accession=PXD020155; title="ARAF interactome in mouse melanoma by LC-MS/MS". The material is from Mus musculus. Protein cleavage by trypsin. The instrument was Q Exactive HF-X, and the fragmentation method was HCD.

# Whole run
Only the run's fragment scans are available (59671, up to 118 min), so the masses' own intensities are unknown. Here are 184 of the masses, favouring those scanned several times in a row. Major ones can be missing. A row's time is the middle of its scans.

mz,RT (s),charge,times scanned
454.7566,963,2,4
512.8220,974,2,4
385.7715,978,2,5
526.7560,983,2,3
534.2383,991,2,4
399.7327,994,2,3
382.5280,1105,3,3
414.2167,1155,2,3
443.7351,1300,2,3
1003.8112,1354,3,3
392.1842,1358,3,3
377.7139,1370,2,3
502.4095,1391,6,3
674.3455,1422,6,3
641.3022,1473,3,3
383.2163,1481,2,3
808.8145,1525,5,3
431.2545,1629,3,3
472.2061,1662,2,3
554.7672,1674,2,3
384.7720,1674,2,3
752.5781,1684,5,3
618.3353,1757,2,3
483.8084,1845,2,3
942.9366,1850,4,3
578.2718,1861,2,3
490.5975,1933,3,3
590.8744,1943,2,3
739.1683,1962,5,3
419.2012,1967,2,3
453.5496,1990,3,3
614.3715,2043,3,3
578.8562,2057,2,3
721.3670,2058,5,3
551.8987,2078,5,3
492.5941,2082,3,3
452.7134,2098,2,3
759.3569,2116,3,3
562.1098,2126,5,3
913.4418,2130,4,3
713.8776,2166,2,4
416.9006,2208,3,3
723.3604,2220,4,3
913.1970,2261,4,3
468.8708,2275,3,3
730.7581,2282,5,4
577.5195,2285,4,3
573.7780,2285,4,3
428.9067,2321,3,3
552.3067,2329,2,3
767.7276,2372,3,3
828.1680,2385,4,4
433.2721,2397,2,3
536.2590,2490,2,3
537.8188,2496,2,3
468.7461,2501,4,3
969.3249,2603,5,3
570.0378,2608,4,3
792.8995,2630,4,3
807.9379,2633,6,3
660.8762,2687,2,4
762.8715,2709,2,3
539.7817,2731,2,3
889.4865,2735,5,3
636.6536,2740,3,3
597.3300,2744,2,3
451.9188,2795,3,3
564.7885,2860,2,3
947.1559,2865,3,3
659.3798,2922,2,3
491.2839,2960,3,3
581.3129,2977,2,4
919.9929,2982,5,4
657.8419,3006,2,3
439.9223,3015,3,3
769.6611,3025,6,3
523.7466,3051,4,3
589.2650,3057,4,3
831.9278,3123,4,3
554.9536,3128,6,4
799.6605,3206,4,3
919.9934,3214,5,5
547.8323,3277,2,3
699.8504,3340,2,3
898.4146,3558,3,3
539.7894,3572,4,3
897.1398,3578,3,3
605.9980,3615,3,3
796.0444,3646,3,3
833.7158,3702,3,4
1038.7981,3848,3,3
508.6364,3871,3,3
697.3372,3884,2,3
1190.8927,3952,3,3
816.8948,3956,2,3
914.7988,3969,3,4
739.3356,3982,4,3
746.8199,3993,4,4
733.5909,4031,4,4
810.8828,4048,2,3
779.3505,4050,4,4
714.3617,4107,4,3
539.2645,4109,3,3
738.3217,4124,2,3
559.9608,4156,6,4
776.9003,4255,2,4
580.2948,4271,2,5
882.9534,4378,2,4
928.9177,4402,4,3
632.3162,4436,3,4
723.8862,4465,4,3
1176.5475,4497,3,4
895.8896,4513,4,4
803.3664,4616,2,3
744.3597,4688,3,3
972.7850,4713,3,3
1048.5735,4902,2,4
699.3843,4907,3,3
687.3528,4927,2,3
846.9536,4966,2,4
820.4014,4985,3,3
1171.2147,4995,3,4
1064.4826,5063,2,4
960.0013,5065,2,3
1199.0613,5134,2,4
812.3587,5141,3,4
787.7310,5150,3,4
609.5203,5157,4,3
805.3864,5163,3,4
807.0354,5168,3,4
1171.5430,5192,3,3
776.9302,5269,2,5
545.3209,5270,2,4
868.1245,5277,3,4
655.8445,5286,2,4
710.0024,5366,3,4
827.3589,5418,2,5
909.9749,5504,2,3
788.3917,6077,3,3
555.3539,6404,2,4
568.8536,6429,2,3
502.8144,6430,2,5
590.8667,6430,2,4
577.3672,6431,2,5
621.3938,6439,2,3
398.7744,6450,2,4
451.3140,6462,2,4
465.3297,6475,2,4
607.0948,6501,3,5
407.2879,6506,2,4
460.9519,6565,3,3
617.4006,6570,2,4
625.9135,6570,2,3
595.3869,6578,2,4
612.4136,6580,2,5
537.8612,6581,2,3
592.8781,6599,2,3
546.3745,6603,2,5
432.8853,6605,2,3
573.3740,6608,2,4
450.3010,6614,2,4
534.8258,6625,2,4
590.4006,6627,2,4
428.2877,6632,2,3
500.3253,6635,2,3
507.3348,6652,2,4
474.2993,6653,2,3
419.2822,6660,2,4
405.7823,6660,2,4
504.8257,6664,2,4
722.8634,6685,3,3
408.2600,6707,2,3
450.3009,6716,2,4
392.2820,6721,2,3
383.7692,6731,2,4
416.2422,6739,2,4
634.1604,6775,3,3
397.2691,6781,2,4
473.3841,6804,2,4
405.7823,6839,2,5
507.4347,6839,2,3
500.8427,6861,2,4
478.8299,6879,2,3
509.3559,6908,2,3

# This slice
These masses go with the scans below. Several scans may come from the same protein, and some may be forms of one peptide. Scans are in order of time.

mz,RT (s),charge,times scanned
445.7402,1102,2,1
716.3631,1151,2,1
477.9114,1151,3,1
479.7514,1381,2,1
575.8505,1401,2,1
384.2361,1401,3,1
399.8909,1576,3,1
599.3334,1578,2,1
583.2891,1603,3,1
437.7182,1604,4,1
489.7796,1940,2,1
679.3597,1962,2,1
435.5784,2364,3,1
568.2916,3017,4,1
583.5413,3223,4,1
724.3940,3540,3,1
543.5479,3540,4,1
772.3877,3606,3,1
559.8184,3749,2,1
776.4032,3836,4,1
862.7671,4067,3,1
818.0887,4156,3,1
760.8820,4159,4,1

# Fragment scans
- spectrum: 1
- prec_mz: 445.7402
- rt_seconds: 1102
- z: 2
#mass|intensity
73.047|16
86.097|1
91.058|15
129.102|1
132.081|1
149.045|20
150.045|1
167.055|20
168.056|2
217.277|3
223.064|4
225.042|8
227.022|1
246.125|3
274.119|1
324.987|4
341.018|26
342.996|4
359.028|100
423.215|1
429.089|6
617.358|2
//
Best match: SWTGKSPK
Conf.: 60%
Close rivals: something else 40%
Protein: ATP-dependent RNA helicase DHX29 (Dhx29, Q6PGC1), if the peptide is right
Peak assignments:
y1-18	129.102
a2	246.125
b2	274.119
y6	617.358

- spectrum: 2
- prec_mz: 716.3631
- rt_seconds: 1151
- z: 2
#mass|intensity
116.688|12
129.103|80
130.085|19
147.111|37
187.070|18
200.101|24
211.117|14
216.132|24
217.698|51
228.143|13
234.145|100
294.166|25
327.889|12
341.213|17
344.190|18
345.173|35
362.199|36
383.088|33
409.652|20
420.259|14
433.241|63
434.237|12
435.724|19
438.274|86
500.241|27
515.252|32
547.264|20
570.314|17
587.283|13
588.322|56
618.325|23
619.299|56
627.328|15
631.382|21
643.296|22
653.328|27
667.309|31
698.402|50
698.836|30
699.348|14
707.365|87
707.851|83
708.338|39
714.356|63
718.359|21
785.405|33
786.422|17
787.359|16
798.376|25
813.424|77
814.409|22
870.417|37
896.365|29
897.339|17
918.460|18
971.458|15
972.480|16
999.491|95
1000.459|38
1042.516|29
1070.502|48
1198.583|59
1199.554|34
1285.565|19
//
Best match: ARSAEAGAVGEAQSK
Conf.: 99%
Protein: ATP-dependent RNA helicase DHX29 (Dhx29, Q6PGC1)
Peak assignments:
y1-18	129.103
y1-17	130.085
y1	147.111
internal GE	187.070
internal AQ	200.101
b2-17	211.117
y2-18	216.132
b2	228.143
y2	234.145
y3-18	344.190
y3-17	345.173
y3	362.199
y4	433.241
b10(2+)	435.724
b11(2+)	500.241
b5	515.252
y6	619.299
b14(2+)	643.296
parent-18(2+)	707.365
parent-17(2+)	707.851
b8	714.356
y7	718.359
b9	813.424
b11	999.491
a12	1042.516
b12	1070.502
b13	1198.583

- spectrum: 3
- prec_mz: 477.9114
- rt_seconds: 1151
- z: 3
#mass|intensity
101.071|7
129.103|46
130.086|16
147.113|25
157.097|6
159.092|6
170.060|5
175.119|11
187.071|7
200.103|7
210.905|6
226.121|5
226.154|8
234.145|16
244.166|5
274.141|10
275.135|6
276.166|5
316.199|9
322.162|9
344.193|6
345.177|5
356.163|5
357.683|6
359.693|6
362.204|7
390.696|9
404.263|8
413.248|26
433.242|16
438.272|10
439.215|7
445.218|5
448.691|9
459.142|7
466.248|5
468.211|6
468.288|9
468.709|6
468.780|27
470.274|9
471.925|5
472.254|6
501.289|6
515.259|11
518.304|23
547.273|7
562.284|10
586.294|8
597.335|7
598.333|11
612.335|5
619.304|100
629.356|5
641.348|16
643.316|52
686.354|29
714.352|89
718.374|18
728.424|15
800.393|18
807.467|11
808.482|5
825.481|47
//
Same neutral mass as scan 2, at another charge and at about the same time. Shared peaks include that scan's b5, b8, y1, y2, y3, y4, y6 and y7.
Best match: ARSAEAGAVGEAQSK
Conf.: 99%
Protein: ATP-dependent RNA helicase DHX29 (Dhx29, Q6PGC1)
Peak assignments:
imm. Q	101.071
y1-18	129.103
y1-17	130.086
y1	147.113
internal VG	157.097
internal GE	187.071
internal AQ	200.103
y2	234.145
b7(2+)	322.162
y3-18	344.193
y3-17	345.177
b8(2+)	357.683
y7(2+)	359.693
y3	362.204
y4	433.242
b5	515.259
y5	562.284
b6	586.294
y6	619.304
b7	643.316
a8	686.354
b8	714.352
y7	718.374

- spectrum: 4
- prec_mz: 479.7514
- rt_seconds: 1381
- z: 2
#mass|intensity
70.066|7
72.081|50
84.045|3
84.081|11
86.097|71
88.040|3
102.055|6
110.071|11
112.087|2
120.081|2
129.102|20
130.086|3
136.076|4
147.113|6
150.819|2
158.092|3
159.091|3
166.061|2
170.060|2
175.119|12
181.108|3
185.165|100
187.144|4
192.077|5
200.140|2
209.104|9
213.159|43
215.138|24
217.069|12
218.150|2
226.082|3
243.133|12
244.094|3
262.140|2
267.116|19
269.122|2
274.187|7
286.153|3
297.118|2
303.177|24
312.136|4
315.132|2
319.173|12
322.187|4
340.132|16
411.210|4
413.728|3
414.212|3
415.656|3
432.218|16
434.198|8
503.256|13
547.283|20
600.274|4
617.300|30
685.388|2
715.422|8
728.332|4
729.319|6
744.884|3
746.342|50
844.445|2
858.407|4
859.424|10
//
Best match: VLENAEGAR
Conf.: 99%
Protein: Stress-70 protein, mitochondrial (Hspa9, P38647)
Peak assignments:
imm. V	72.081
imm. E-18	84.045
imm. L/I	86.097
imm. E	102.055
imm. R-17	112.087
y1-17	158.092
y1	175.119
a2	185.165
b2	213.159
internal LE-28	215.138
internal EN-18	226.082
internal LE	243.133
internal EN	244.094
y3-17	286.153
internal ENA-18	297.118
y3	303.177
internal ENA	315.132
y4-18	414.212
y4	432.218
y5	503.256
y6-17	600.274
y6	617.300
y7-18	728.332
y7-17	729.319
y7	746.342
y8	859.424

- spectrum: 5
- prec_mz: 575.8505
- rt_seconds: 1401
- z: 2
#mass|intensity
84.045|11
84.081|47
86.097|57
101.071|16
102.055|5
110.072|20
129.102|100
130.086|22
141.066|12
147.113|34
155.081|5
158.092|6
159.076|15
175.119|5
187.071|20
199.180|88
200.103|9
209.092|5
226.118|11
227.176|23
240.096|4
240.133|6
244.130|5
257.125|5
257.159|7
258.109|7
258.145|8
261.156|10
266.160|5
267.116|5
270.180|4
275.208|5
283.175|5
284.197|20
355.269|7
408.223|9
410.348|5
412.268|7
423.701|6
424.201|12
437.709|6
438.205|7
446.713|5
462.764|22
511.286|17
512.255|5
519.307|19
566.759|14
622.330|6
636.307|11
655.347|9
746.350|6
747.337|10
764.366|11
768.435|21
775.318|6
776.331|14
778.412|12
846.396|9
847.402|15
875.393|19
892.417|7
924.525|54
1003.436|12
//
Best match: IIGVINEHKK
Conf.: 99%
Protein: ATP-dependent RNA helicase DHX29 (Dhx29, Q6PGC1)
Peak assignments:
imm. E-18	84.045
imm. K-17	84.081
imm. L/I	86.097
imm. E	102.055
imm. H	110.072
y1-18	129.102
y1-17	130.086
y1	147.113
a2	199.180
b2	227.176
internal HK	266.160
internal IGV	270.180
y2	275.208
b3	284.197
y3	412.268
y8(2+)	462.764
y9(2+)	519.307
y5	655.347
y6	768.435
y8	924.525

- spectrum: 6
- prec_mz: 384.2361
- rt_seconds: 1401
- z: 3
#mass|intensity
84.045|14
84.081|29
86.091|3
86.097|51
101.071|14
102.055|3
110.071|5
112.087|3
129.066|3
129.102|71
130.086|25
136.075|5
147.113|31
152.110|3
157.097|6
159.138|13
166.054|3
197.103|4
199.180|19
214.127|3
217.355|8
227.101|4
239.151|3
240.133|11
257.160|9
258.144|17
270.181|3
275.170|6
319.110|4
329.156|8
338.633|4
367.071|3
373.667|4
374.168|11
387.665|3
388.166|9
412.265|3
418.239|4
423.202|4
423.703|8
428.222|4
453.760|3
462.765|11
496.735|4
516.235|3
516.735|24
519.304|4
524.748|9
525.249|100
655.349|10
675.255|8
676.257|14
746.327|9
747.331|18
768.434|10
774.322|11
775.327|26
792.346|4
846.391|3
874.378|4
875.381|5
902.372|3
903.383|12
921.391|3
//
The same neutral mass as scan 5, at another charge and at about the same time. Recurring here: that scan's y1, y3, y5, y6, y8(2+) and y9(2+).
Best match: IIGVINEHKK
Conf.: 99%
Protein: ATP-dependent RNA helicase DHX29 (Dhx29, Q6PGC1)
Peak assignments:
imm. E-18	84.045
imm. K-17	84.081
imm. L/I	86.097
imm. E	102.055
imm. H	110.071
y1-18	129.102
y1-17	130.086
y1	147.113
a2	199.180
internal IGV	270.181
y3	412.265
y8-18(2+)	453.760
y8(2+)	462.765
y9(2+)	519.304
y5	655.349
y6	768.434

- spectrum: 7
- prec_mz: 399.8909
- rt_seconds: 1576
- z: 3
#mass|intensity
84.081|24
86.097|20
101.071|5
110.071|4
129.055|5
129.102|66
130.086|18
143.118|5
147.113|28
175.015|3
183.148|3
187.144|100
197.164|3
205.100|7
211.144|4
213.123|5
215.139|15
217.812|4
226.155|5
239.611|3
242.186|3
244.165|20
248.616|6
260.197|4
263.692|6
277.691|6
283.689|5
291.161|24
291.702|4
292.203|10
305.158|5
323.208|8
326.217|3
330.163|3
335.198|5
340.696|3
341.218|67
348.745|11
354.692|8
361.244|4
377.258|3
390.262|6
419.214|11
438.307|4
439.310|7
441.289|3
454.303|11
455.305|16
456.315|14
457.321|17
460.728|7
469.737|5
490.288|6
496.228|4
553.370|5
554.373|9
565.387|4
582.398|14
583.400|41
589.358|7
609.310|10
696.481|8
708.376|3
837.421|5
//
Best match: HRDSIVETLK
Conf.: 99%
Protein: ATP-dependent RNA helicase DHX29 (Dhx29, Q6PGC1)
Peak assignments:
imm. K-17	84.081
imm. L/I	86.097
imm. H	110.071
y1-18	129.102
y1-17	130.086
y1	147.113
b3(2+)	205.100
b4-18(2+)	239.611
y2-18	242.186
b4(2+)	248.616
y2	260.197
b5(2+)	305.158
internal VET	330.163
b6(2+)	354.692
y3	361.244
b7(2+)	419.214
b8-18(2+)	460.728
b8(2+)	469.737
y4	490.288
b4	496.228
y5	589.358
b5	609.310
b6	708.376
b7	837.421
Probable second peptide in the scan: TLKLPPK, charge 2, m/z 398.77; its peaks: b2 215.139, y2 244.165, y3 341.218, y4 454.303, b4 456.315, b5 553.370, y5 582.398

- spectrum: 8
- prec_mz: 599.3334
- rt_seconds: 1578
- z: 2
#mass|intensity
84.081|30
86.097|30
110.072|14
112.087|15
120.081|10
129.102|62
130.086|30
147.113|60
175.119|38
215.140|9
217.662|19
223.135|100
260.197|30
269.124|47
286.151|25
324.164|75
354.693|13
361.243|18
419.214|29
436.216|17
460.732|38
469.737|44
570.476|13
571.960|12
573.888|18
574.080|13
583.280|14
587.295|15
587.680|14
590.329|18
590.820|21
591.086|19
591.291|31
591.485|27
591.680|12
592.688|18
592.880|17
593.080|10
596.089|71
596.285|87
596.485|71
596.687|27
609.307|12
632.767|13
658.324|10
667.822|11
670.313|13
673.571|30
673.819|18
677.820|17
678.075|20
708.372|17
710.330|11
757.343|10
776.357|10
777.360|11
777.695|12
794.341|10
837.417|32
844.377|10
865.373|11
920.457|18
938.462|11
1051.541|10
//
Same neutral mass as scan 7, at another charge and at about the same time. Shared peaks include that scan's b6, b6(2+), b7, b7(2+), b8(2+), y1, y2 and y3.
Best match: HRDSIVETLK
Conf.: 99%
Protein: ATP-dependent RNA helicase DHX29 (Dhx29, Q6PGC1)
Peak assignments:
imm. K-17	84.081
imm. L/I	86.097
imm. H	110.072
imm. R-17	112.087
y1-18	129.102
y1-17	130.086
y1	147.113
y2	260.197
b6(2+)	354.693
y3	361.243
b7(2+)	419.214
b8-18(2+)	460.732
b8(2+)	469.737
parent-18(2+)	590.329
parent-17(2+)	590.820
b5-18	591.291
b5	609.307
b6	708.372
b7	837.417
b8-18	920.457
b8	938.462
b9	1051.541
Probable second peptide in the scan: DYRQSSGASSSSFSSSR, charge 3, m/z 599.27; its peaks: y1 175.119, y4 436.216, y5 583.280, y6 670.313, y7 757.343, b7 794.341, y8 844.377, b8 865.373

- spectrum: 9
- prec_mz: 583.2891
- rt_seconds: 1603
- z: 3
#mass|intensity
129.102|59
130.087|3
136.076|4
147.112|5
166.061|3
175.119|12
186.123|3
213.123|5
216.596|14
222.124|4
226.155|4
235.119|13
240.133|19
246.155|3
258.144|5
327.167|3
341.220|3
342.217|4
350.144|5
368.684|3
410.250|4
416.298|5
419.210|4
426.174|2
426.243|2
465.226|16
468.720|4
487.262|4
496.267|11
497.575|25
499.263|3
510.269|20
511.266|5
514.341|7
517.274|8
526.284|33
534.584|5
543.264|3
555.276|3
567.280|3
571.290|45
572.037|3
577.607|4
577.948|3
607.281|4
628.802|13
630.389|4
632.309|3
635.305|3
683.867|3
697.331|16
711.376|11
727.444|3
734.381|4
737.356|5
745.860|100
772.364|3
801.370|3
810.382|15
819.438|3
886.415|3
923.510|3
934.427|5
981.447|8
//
Best match: KEPHDVRNFDYTAR
Conf.: 99%
Protein: ATP-dependent RNA helicase DHX29 (Dhx29, Q6PGC1)
Peak assignments:
imm. Y	136.076
y1	175.119
internal PH	235.119
b2-18	240.133
y2	246.155
b2	258.144
internal PHD	350.144
y11(3+)	465.226
y12(3+)	497.575
y4	510.269
y9(2+)	571.290
parent-17(3+)	577.607
b5	607.281
y10(2+)	628.802
y11(2+)	697.331
y12-17(2+)	737.356
y12(2+)	745.860
y6	772.364
y13-18(2+)	801.370
y13(2+)	810.382
y7	886.415

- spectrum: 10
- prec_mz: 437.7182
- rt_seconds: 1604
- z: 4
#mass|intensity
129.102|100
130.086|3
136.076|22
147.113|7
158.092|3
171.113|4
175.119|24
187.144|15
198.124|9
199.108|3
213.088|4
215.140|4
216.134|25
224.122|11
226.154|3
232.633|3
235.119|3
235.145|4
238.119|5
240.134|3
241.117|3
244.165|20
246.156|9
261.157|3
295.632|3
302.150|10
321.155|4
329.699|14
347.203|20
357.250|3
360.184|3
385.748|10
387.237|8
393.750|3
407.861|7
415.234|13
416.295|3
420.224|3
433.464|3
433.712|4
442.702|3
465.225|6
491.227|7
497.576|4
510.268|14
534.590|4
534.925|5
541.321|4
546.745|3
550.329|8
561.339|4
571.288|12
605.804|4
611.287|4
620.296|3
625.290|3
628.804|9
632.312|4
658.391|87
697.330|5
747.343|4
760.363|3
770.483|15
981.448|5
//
The same neutral mass as scan 9, at another charge and at about the same time. Recurring here: that scan's y1, y2, y4, y9(2+), y10(2+), y11(2+), y11(3+) and y12(3+).
Best match: KEPHDVRNFDYTAR
Conf.: 99%
Protein: ATP-dependent RNA helicase DHX29 (Dhx29, Q6PGC1)
Peak assignments:
imm. Y	136.076
y1-17	158.092
y1	175.119
b4-17(2+)	238.119
b2-18	240.134
b2-17	241.117
y2	246.156
b5-17(2+)	295.632
y3	347.203
parent-17(4+)	433.464
parent-17(4+) isotope	433.712
y11(3+)	465.225
y12(3+)	497.576
y4	510.268
y9(2+)	571.288
b10-17(2+)	611.287
y10-17(2+)	620.296
y5	625.290
y10(2+)	628.804
y11(2+)	697.330

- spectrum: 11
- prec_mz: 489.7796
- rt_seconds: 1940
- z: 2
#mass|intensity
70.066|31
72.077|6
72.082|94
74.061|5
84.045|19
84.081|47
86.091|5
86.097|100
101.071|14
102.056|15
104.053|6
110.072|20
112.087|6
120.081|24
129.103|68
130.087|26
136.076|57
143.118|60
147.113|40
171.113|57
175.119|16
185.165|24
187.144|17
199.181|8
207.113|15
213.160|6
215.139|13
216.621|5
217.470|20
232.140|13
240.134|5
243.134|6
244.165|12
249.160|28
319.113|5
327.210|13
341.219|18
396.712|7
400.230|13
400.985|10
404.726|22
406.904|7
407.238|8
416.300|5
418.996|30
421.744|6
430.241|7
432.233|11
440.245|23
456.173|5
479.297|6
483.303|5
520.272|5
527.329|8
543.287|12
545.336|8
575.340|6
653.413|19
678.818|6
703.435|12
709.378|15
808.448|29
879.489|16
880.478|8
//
Best match: VAVGRYWK
Conf.: 95%
Protein: ATP-dependent RNA helicase DHX29 (Dhx29, Q6PGC1)
Peak assignments:
imm. V	72.082
imm. K-17	84.081
imm. R-17	112.087
y1-18	129.103
y1-17	130.087
imm. Y	136.076
a2	143.118
y1	147.113
b2	171.113
y6(2+)	404.726
y7(2+)	440.245
b5	483.303
y5	709.378
y6	808.448
y7	879.489

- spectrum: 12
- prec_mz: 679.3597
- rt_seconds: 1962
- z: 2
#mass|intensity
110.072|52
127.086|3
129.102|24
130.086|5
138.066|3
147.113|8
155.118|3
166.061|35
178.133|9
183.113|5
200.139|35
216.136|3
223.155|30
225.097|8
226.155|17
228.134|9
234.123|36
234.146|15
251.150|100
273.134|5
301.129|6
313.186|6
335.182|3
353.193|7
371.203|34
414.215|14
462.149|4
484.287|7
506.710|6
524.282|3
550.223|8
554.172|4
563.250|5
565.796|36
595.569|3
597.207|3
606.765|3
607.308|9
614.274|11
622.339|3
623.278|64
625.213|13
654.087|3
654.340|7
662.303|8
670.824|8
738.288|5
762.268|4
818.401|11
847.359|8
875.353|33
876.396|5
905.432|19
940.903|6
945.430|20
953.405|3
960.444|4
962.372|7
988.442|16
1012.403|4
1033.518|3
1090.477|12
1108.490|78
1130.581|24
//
Best match: NLPKSPNPSFEK
Conf.: 99%
Protein: ATP-dependent RNA helicase DHX29 (Dhx29, Q6PGC1)
Peak assignments:
y1-18	129.102
y1-17	130.086
y1	147.113
a2	200.139
b2	228.134
y10(2+)	565.796
y5	607.308
y11(2+)	622.339
y7	818.401
y8	905.432
y9	1033.518
y10	1130.581

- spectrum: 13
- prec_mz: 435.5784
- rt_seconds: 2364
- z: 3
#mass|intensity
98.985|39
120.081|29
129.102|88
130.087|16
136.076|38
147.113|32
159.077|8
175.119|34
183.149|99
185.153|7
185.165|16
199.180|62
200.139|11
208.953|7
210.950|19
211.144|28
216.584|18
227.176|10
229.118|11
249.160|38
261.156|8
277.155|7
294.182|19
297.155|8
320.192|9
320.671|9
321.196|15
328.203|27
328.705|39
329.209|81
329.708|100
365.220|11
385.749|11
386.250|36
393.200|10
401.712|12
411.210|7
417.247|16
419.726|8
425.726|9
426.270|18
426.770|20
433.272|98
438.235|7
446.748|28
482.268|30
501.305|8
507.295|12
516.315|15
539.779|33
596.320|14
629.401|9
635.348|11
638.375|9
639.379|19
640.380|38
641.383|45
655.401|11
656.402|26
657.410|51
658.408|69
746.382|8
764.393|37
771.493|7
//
Best match: LLDAKEQAAAFK
Conf.: 99%
Protein: ATP-dependent RNA helicase DHX29 (Dhx29, Q6PGC1)
Peak assignments:
imm. F	120.081
y1-18	129.102
y1-17	130.087
y1	147.113
a2	199.180
b2	227.176
y2-17	277.155
y2	294.182
y3	365.220
y8-17(2+)	438.235
y8(2+)	446.748
y9(2+)	482.268
y5	507.295
y10(2+)	539.779
y11(2+)	596.320
y6	635.348
y7-18	746.382
y7	764.393

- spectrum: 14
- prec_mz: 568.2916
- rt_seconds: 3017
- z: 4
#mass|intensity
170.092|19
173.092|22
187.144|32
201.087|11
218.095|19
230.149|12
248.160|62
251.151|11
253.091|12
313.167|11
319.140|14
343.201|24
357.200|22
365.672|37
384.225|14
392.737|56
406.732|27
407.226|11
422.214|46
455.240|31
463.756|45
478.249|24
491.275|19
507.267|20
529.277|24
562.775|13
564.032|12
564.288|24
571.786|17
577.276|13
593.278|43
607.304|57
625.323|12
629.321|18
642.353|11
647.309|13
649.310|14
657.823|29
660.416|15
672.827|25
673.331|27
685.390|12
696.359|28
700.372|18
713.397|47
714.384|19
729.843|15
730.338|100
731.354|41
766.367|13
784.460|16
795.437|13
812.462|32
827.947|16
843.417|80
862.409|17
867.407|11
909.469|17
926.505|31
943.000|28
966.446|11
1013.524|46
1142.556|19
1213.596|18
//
Best match: KERVEAVNMAEGIIHDTETK
Conf.: 99%
Protein: Stress-70 protein, mitochondrial (Hspa9, P38647)
Peak assignments:
internal EA-28	173.092
internal EA	201.087
a2	230.149
y2	248.160
internal IH	251.151
internal HD	253.091
b5-17(2+)	313.167
b6(2+)	357.200
y6(2+)	365.672
b7(2+)	406.732
y7(2+)	422.214
b8-17(2+)	455.240
b8(2+)	463.756
y4	478.249
y9(2+)	507.267
b9(2+)	529.277
y10-18(2+)	562.775
parent-17(4+)	564.032
y10(2+)	571.786
y5	593.278
y11(2+)	607.304
b5-17	625.323
b11(2+)	629.321
b5	642.353
b12-17(2+)	649.310
b12(2+)	657.823
y12(2+)	672.827
y12(2+) isotope	673.331
b6-17	696.359
b6	713.397
y13(2+)	729.843
y6	730.338
b7-17	795.437
b7	812.462
y7	843.417
b8-17	909.469
b8	926.505
y9	1013.524
y10	1142.556
y11	1213.596

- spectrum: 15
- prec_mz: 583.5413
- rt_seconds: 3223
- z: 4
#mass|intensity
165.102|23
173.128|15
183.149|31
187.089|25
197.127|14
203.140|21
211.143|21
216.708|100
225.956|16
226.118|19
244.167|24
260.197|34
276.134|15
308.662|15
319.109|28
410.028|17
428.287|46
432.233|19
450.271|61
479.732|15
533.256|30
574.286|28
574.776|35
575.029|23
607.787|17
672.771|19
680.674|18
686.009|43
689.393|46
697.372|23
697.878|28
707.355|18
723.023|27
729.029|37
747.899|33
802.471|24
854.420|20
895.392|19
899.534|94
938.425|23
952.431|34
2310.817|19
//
Best match: FQREM[Oxidation]ETLEDHPIFNPAIK
Conf.: 99%
Protein: ATP-dependent RNA helicase DHX29 (Dhx29, Q6PGC1)
Peak assignments:
internal PI-28	183.149
internal PI	211.143
y2	260.197
b2	276.134
y4	428.287
b3	432.233
y8(2+)	450.271
y17(3+)	686.009
y6	689.393
y12(2+)	697.372
y12(2+) isotope	697.878
y13(2+)	747.899
y7	802.471
y8	899.534
b15(2+)	952.431

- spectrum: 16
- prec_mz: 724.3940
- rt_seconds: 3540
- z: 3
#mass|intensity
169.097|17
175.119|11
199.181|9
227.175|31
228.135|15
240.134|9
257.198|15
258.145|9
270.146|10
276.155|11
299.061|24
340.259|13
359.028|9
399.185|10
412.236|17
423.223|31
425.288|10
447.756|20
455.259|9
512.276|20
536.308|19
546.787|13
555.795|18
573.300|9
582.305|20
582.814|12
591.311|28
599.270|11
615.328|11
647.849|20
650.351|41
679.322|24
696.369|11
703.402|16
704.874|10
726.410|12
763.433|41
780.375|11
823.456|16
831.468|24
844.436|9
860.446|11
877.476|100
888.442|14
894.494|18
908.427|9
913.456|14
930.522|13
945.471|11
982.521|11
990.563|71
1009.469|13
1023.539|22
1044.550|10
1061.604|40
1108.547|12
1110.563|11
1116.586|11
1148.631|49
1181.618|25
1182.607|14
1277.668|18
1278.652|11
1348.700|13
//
Best match: KKPAPATEAESALNLNLFEK
Conf.: 99%
Protein: ATP-dependent RNA helicase DHX29 (Dhx29, Q6PGC1)
Peak assignments:
internal PA	169.097
internal LN	228.135
internal APA	240.134
b2	257.198
y2-18	258.145
internal PAT	270.146
y2	276.155
internal PATE	399.185
b8(2+)	412.236
y3	423.223
b4	425.288
b9(2+)	447.756
internal LNLN	455.259
b10(2+)	512.276
y4	536.308
b11-18(2+)	546.787
b11(2+)	555.795
b12-18(2+)	582.305
b12(2+)	591.311
internal PATEAE	599.270
b13(2+)	647.849
y5	650.351
b14-17(2+)	696.369
b14(2+)	704.874
y6	763.433
b8	823.456
y7-17	860.446
y7	877.476
b9	894.494
y8	990.563
b10	1023.539
y9	1061.604
b11	1110.563
y10	1148.631
b12	1181.618
y11	1277.668
y12	1348.700
Probable second peptide in the scan: ILIVTQTPPYM[Oxidation]R, charge 2, m/z 724.40; its peaks: y1 175.119, b2 227.175, b3 340.259, y5 679.322, y6 780.375, y7 908.427, y9 1108.547

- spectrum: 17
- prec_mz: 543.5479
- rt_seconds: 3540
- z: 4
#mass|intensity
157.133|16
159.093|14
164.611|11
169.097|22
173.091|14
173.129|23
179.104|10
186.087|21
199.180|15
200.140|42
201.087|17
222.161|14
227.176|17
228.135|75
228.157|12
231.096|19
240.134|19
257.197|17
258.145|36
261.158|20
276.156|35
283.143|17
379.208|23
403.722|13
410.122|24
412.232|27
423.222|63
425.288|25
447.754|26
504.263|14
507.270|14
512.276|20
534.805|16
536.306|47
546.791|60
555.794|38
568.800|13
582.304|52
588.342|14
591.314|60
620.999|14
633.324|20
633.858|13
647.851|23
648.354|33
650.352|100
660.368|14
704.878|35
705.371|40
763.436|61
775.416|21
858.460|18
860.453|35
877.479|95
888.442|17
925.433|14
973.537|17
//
Same neutral mass as scan 16, in a different charge state and at about the same time. The peaks in common include scan 16's b13(2+), b14(2+), y2, y3, y4, y5, y6 and y7.
Best match: KKPAPATEAESALNLNLFEK
Conf.: 99%
Protein: ATP-dependent RNA helicase DHX29 (Dhx29, Q6PGC1)
Peak assignments:
internal PA	169.097
internal AT	173.091
internal LN-28	200.140
internal EA	201.087
internal LN	228.135
internal TE	231.096
internal APA	240.134
b2	257.197
y2-18	258.145
internal LF	261.158
y2	276.156
b8-17(2+)	403.722
b8(2+)	412.232
y3	423.222
b4	425.288
b9(2+)	447.754
b10(2+)	512.276
y4	536.306
b11-18(2+)	546.791
b11(2+)	555.794
b12-18(2+)	582.304
b12(2+)	591.314
y5-17	633.324
b13(2+)	647.851
b13(2+) isotope	648.354
y5	650.352
b14(2+)	704.878
y6	763.436
y7-17	860.453
y7	877.479
y8-17	973.537

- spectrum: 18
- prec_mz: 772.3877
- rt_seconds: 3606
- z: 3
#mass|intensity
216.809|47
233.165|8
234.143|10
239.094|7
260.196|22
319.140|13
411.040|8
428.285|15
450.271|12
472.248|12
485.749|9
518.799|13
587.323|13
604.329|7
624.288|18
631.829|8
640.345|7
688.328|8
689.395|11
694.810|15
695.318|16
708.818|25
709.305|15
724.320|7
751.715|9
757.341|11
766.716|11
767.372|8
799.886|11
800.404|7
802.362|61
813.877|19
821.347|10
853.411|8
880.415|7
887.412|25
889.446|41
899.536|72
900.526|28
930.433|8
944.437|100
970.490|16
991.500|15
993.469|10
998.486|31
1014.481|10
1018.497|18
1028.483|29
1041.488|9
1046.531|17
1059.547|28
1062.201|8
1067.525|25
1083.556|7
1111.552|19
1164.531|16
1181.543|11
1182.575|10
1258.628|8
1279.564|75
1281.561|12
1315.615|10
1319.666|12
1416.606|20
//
Relative to scan 15, this peptide measures about 15.99 Da lighter. Recurring here: that scan's y2, y4, y6, y8 and y8(2+). Shifted by that mass, divided by the ion's charge: that scan's b15(2+) to 944.437.
Best match: FQREMETLEDHPIFNPAIK
Conf.: 99%
Protein: ATP-dependent RNA helicase DHX29 (Dhx29, Q6PGC1)
Peak assignments:
y2	260.196
y4	428.285
y8(2+)	450.271
y9(2+)	518.799
y11-18(2+)	631.829
internal PIFNPA	640.345
y6	689.395
b11(2+)	708.818
b12(2+)	757.341
parent-17(3+)	766.716
b13(2+)	813.877
b6	821.347
b14(2+)	887.412
y8	899.536
b15(2+)	944.437
b17(2+)	1028.483
b9	1164.531
b10	1279.564
b11	1416.606

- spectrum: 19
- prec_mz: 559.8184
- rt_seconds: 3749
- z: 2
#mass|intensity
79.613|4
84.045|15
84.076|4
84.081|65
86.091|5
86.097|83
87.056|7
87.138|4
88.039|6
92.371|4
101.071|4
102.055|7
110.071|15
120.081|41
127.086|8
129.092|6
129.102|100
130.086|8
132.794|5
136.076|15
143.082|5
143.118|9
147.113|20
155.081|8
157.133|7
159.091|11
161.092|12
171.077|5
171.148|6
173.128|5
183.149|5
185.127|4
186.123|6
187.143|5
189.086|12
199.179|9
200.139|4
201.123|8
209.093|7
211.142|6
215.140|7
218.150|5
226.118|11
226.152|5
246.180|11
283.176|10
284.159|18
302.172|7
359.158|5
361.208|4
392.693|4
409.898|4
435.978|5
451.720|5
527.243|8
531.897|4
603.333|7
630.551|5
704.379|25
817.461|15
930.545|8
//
Best match: TSLLTLEDVK
Conf.: 99%
Protein: ATP-dependent RNA helicase DHX29 (Dhx29, Q6PGC1)
Peak assignments:
imm. E-18	84.045
imm. K-17	84.081
imm. L/I	86.097
imm. D	88.039
imm. E	102.055
y1-18	129.102
y1-17	130.086
y1	147.113
a2	161.092
b2-18	171.077
b2	189.086
y2	246.180
b3-18	284.159
b3	302.172
y3	361.208
y5	603.333
y6	704.379
y7	817.461
y8	930.545

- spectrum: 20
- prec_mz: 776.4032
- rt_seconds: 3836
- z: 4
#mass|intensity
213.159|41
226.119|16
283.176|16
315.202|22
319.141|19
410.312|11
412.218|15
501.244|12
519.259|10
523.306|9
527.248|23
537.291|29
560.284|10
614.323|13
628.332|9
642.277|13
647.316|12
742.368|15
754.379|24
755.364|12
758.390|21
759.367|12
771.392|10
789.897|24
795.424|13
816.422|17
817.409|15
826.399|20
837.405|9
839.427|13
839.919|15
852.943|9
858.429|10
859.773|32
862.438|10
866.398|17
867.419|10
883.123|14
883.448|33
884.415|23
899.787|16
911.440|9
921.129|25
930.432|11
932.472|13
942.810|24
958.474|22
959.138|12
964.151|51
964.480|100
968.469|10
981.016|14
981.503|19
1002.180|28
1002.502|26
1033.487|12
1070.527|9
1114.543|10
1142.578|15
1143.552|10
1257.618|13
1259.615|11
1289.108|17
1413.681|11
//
Best match: VLENAEGARTTPSVVAFTADGERLVGM[Oxidation]PAK
Conf.: 90%
Protein: Stress-70 protein, mitochondrial (Hspa9, P38647)
Peak assignments:
b2	213.159
y3	315.202
y5	519.259
y10(2+)	537.291
y14(2+)	754.379
y15(2+)	789.897
y24(3+)	816.422
y16(2+)	839.427
y26(3+)	883.123
y27(3+)	921.129
y18(2+)	932.472
y28(3+)	964.151
y28(3+) isotope	964.480
y19(2+)	981.016
b11	1142.578

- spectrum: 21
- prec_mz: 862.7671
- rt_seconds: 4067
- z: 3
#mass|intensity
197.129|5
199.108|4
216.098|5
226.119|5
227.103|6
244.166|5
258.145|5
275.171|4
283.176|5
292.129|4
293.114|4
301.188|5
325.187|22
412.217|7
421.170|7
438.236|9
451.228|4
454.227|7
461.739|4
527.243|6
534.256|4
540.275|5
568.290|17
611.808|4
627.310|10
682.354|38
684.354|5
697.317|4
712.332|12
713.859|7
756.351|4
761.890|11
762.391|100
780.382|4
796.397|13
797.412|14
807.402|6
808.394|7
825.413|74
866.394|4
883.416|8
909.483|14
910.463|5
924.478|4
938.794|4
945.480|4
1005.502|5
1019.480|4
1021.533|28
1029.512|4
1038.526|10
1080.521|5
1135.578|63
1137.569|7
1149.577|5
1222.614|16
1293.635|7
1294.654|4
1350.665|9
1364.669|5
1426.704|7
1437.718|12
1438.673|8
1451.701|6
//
Best match: KYQEYIPVQSGASPELNPFYQK
Conf.: 99%
Protein: ATP-dependent RNA helicase DHX29 (Dhx29, Q6PGC1)
Peak assignments:
internal PV	197.129
internal PE-28	199.108
internal QS	216.098
internal PE	227.103
y2-17	258.145
y2	275.171
internal YQ	292.129
internal EY	293.114
internal PVQ	325.187
internal PVQS	412.217
internal YQE	421.170
y3	438.236
internal PELN	454.227
b7(2+)	461.739
internal QEYI	534.256
internal PVQSGA	540.275
y9(2+)	568.290
y10(2+)	611.808
y5	682.354
b5	712.332
y6	796.397
b6-18	807.402
b6-17	808.394
b6	825.413
y7	909.483
b8	1021.533
y8	1038.526
y9	1135.578
b9	1149.577
y10	1222.614
b11	1293.635
y12	1350.665
b12	1364.669
y13	1437.718
b13	1451.701

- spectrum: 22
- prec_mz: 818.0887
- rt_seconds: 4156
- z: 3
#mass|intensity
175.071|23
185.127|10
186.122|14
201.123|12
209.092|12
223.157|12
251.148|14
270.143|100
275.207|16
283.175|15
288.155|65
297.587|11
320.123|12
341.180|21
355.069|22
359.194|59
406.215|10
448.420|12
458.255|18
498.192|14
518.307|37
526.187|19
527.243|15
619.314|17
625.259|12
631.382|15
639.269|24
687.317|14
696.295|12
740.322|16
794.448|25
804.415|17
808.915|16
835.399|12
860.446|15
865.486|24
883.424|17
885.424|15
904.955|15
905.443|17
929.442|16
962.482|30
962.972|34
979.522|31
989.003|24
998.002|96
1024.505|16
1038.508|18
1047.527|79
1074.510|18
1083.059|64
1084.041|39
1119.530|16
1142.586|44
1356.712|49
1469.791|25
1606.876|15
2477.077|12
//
Best match: SSLAVADSDHLTIYNAYLGWKK
Conf.: 99%
Protein: ATP-dependent RNA helicase DHX29 (Dhx29, Q6PGC1)
Peak assignments:
b2	175.071
internal LA	185.127
internal SL	201.123
y4-17(2+)	251.148
b3-18	270.143
y2	275.207
b3	288.155
b4-18	341.180
b4	359.194
b5	458.255
y4	518.307
y5	631.382
y6	794.448
y7	865.486
y15(2+)	904.955
y16(2+)	962.482
y8	979.522
y17-18(2+)	989.003
y17(2+)	998.002
y18-18(2+)	1038.508
y18(2+)	1047.527
y19(2+)	1083.059
y9	1142.586
y11	1356.712
y12	1469.791
y13	1606.876

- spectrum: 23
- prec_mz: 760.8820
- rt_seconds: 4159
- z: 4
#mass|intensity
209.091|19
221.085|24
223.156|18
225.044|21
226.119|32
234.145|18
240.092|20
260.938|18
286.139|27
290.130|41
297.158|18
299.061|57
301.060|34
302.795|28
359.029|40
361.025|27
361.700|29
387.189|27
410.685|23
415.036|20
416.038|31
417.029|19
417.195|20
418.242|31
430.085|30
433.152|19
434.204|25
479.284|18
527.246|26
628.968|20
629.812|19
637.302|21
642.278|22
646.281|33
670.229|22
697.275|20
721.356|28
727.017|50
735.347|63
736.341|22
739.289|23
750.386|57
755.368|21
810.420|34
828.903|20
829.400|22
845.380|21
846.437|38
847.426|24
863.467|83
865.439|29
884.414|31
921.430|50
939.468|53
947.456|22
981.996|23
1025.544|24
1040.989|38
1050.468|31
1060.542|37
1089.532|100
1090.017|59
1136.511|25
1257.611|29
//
Best match: GQSVHQLLPPTYRDVWLEWSDEEKK
Conf.: 90%
Protein: ATP-dependent RNA helicase DHX29 (Dhx29, Q6PGC1)
Peak assignments:
b6	637.302
y6	735.347
b7	750.386
b15(2+)	846.437
b8	863.467
y7	921.430
y16(2+)	1040.989
y8	1050.468
b18(2+)	1060.542
y17(2+)	1089.532

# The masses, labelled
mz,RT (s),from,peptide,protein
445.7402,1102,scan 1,SWTGKSPK (uncertain),"Dhx29, if the peptide is right"
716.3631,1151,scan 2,ARSAEAGAVGEAQSK,Dhx29
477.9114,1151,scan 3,ARSAEAGAVGEAQSK,Dhx29
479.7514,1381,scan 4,VLENAEGAR,Hspa9
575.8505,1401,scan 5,IIGVINEHKK,Dhx29
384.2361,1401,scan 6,IIGVINEHKK,Dhx29
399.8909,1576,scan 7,HRDSIVETLK,Dhx29
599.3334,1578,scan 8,HRDSIVETLK,Dhx29
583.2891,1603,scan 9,KEPHDVRNFDYTAR,Dhx29
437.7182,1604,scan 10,KEPHDVRNFDYTAR,Dhx29
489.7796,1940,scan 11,VAVGRYWK,Dhx29
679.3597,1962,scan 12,NLPKSPNPSFEK,Dhx29
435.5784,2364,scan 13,LLDAKEQAAAFK,Dhx29
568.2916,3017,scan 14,KERVEAVNMAEGIIHDTETK,Hspa9
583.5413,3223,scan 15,FQREM[Oxidation]ETLEDHPIFNPAIK,Dhx29
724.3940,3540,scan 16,KKPAPATEAESALNLNLFEK,Dhx29
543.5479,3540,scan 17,KKPAPATEAESALNLNLFEK,Dhx29
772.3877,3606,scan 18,FQREMETLEDHPIFNPAIK,Dhx29
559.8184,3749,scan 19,TSLLTLEDVK,Dhx29
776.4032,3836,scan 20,VLENAEGARTTPSVVAFTADGERLVGM[Oxidation]PAK,Hspa9
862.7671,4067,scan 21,KYQEYIPVQSGASPELNPFYQK,Dhx29
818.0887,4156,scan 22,SSLAVADSDHLTIYNAYLGWKK,Dhx29
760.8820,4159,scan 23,GQSVHQLLPPTYRDVWLEWSDEEKK,Dhx29

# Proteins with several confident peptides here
- Scans 2, 3, 5, 6, 7, 8, 9, 10, 11, 12, 13, 15, 16, 17, 18, 19, 21, 22 and 23: 13 peptides of ATP-dependent RNA helicase DHX29 (Dhx29, Q6PGC1). These scans cover residues 25-39, 96-105, 269-280, 298-316, 325-344, 357-370, 388-407, 449-473, 576-585, 806-827, 1125-1146 and 1168-1177 of its 1365 residues. Scan 1 may belong here too.
- Scans 4, 14 and 20: 3 peptides of Stress-70 protein, mitochondrial (Hspa9, P38647). These scans cover residues 77-106 and 576-595 of its 679 residues.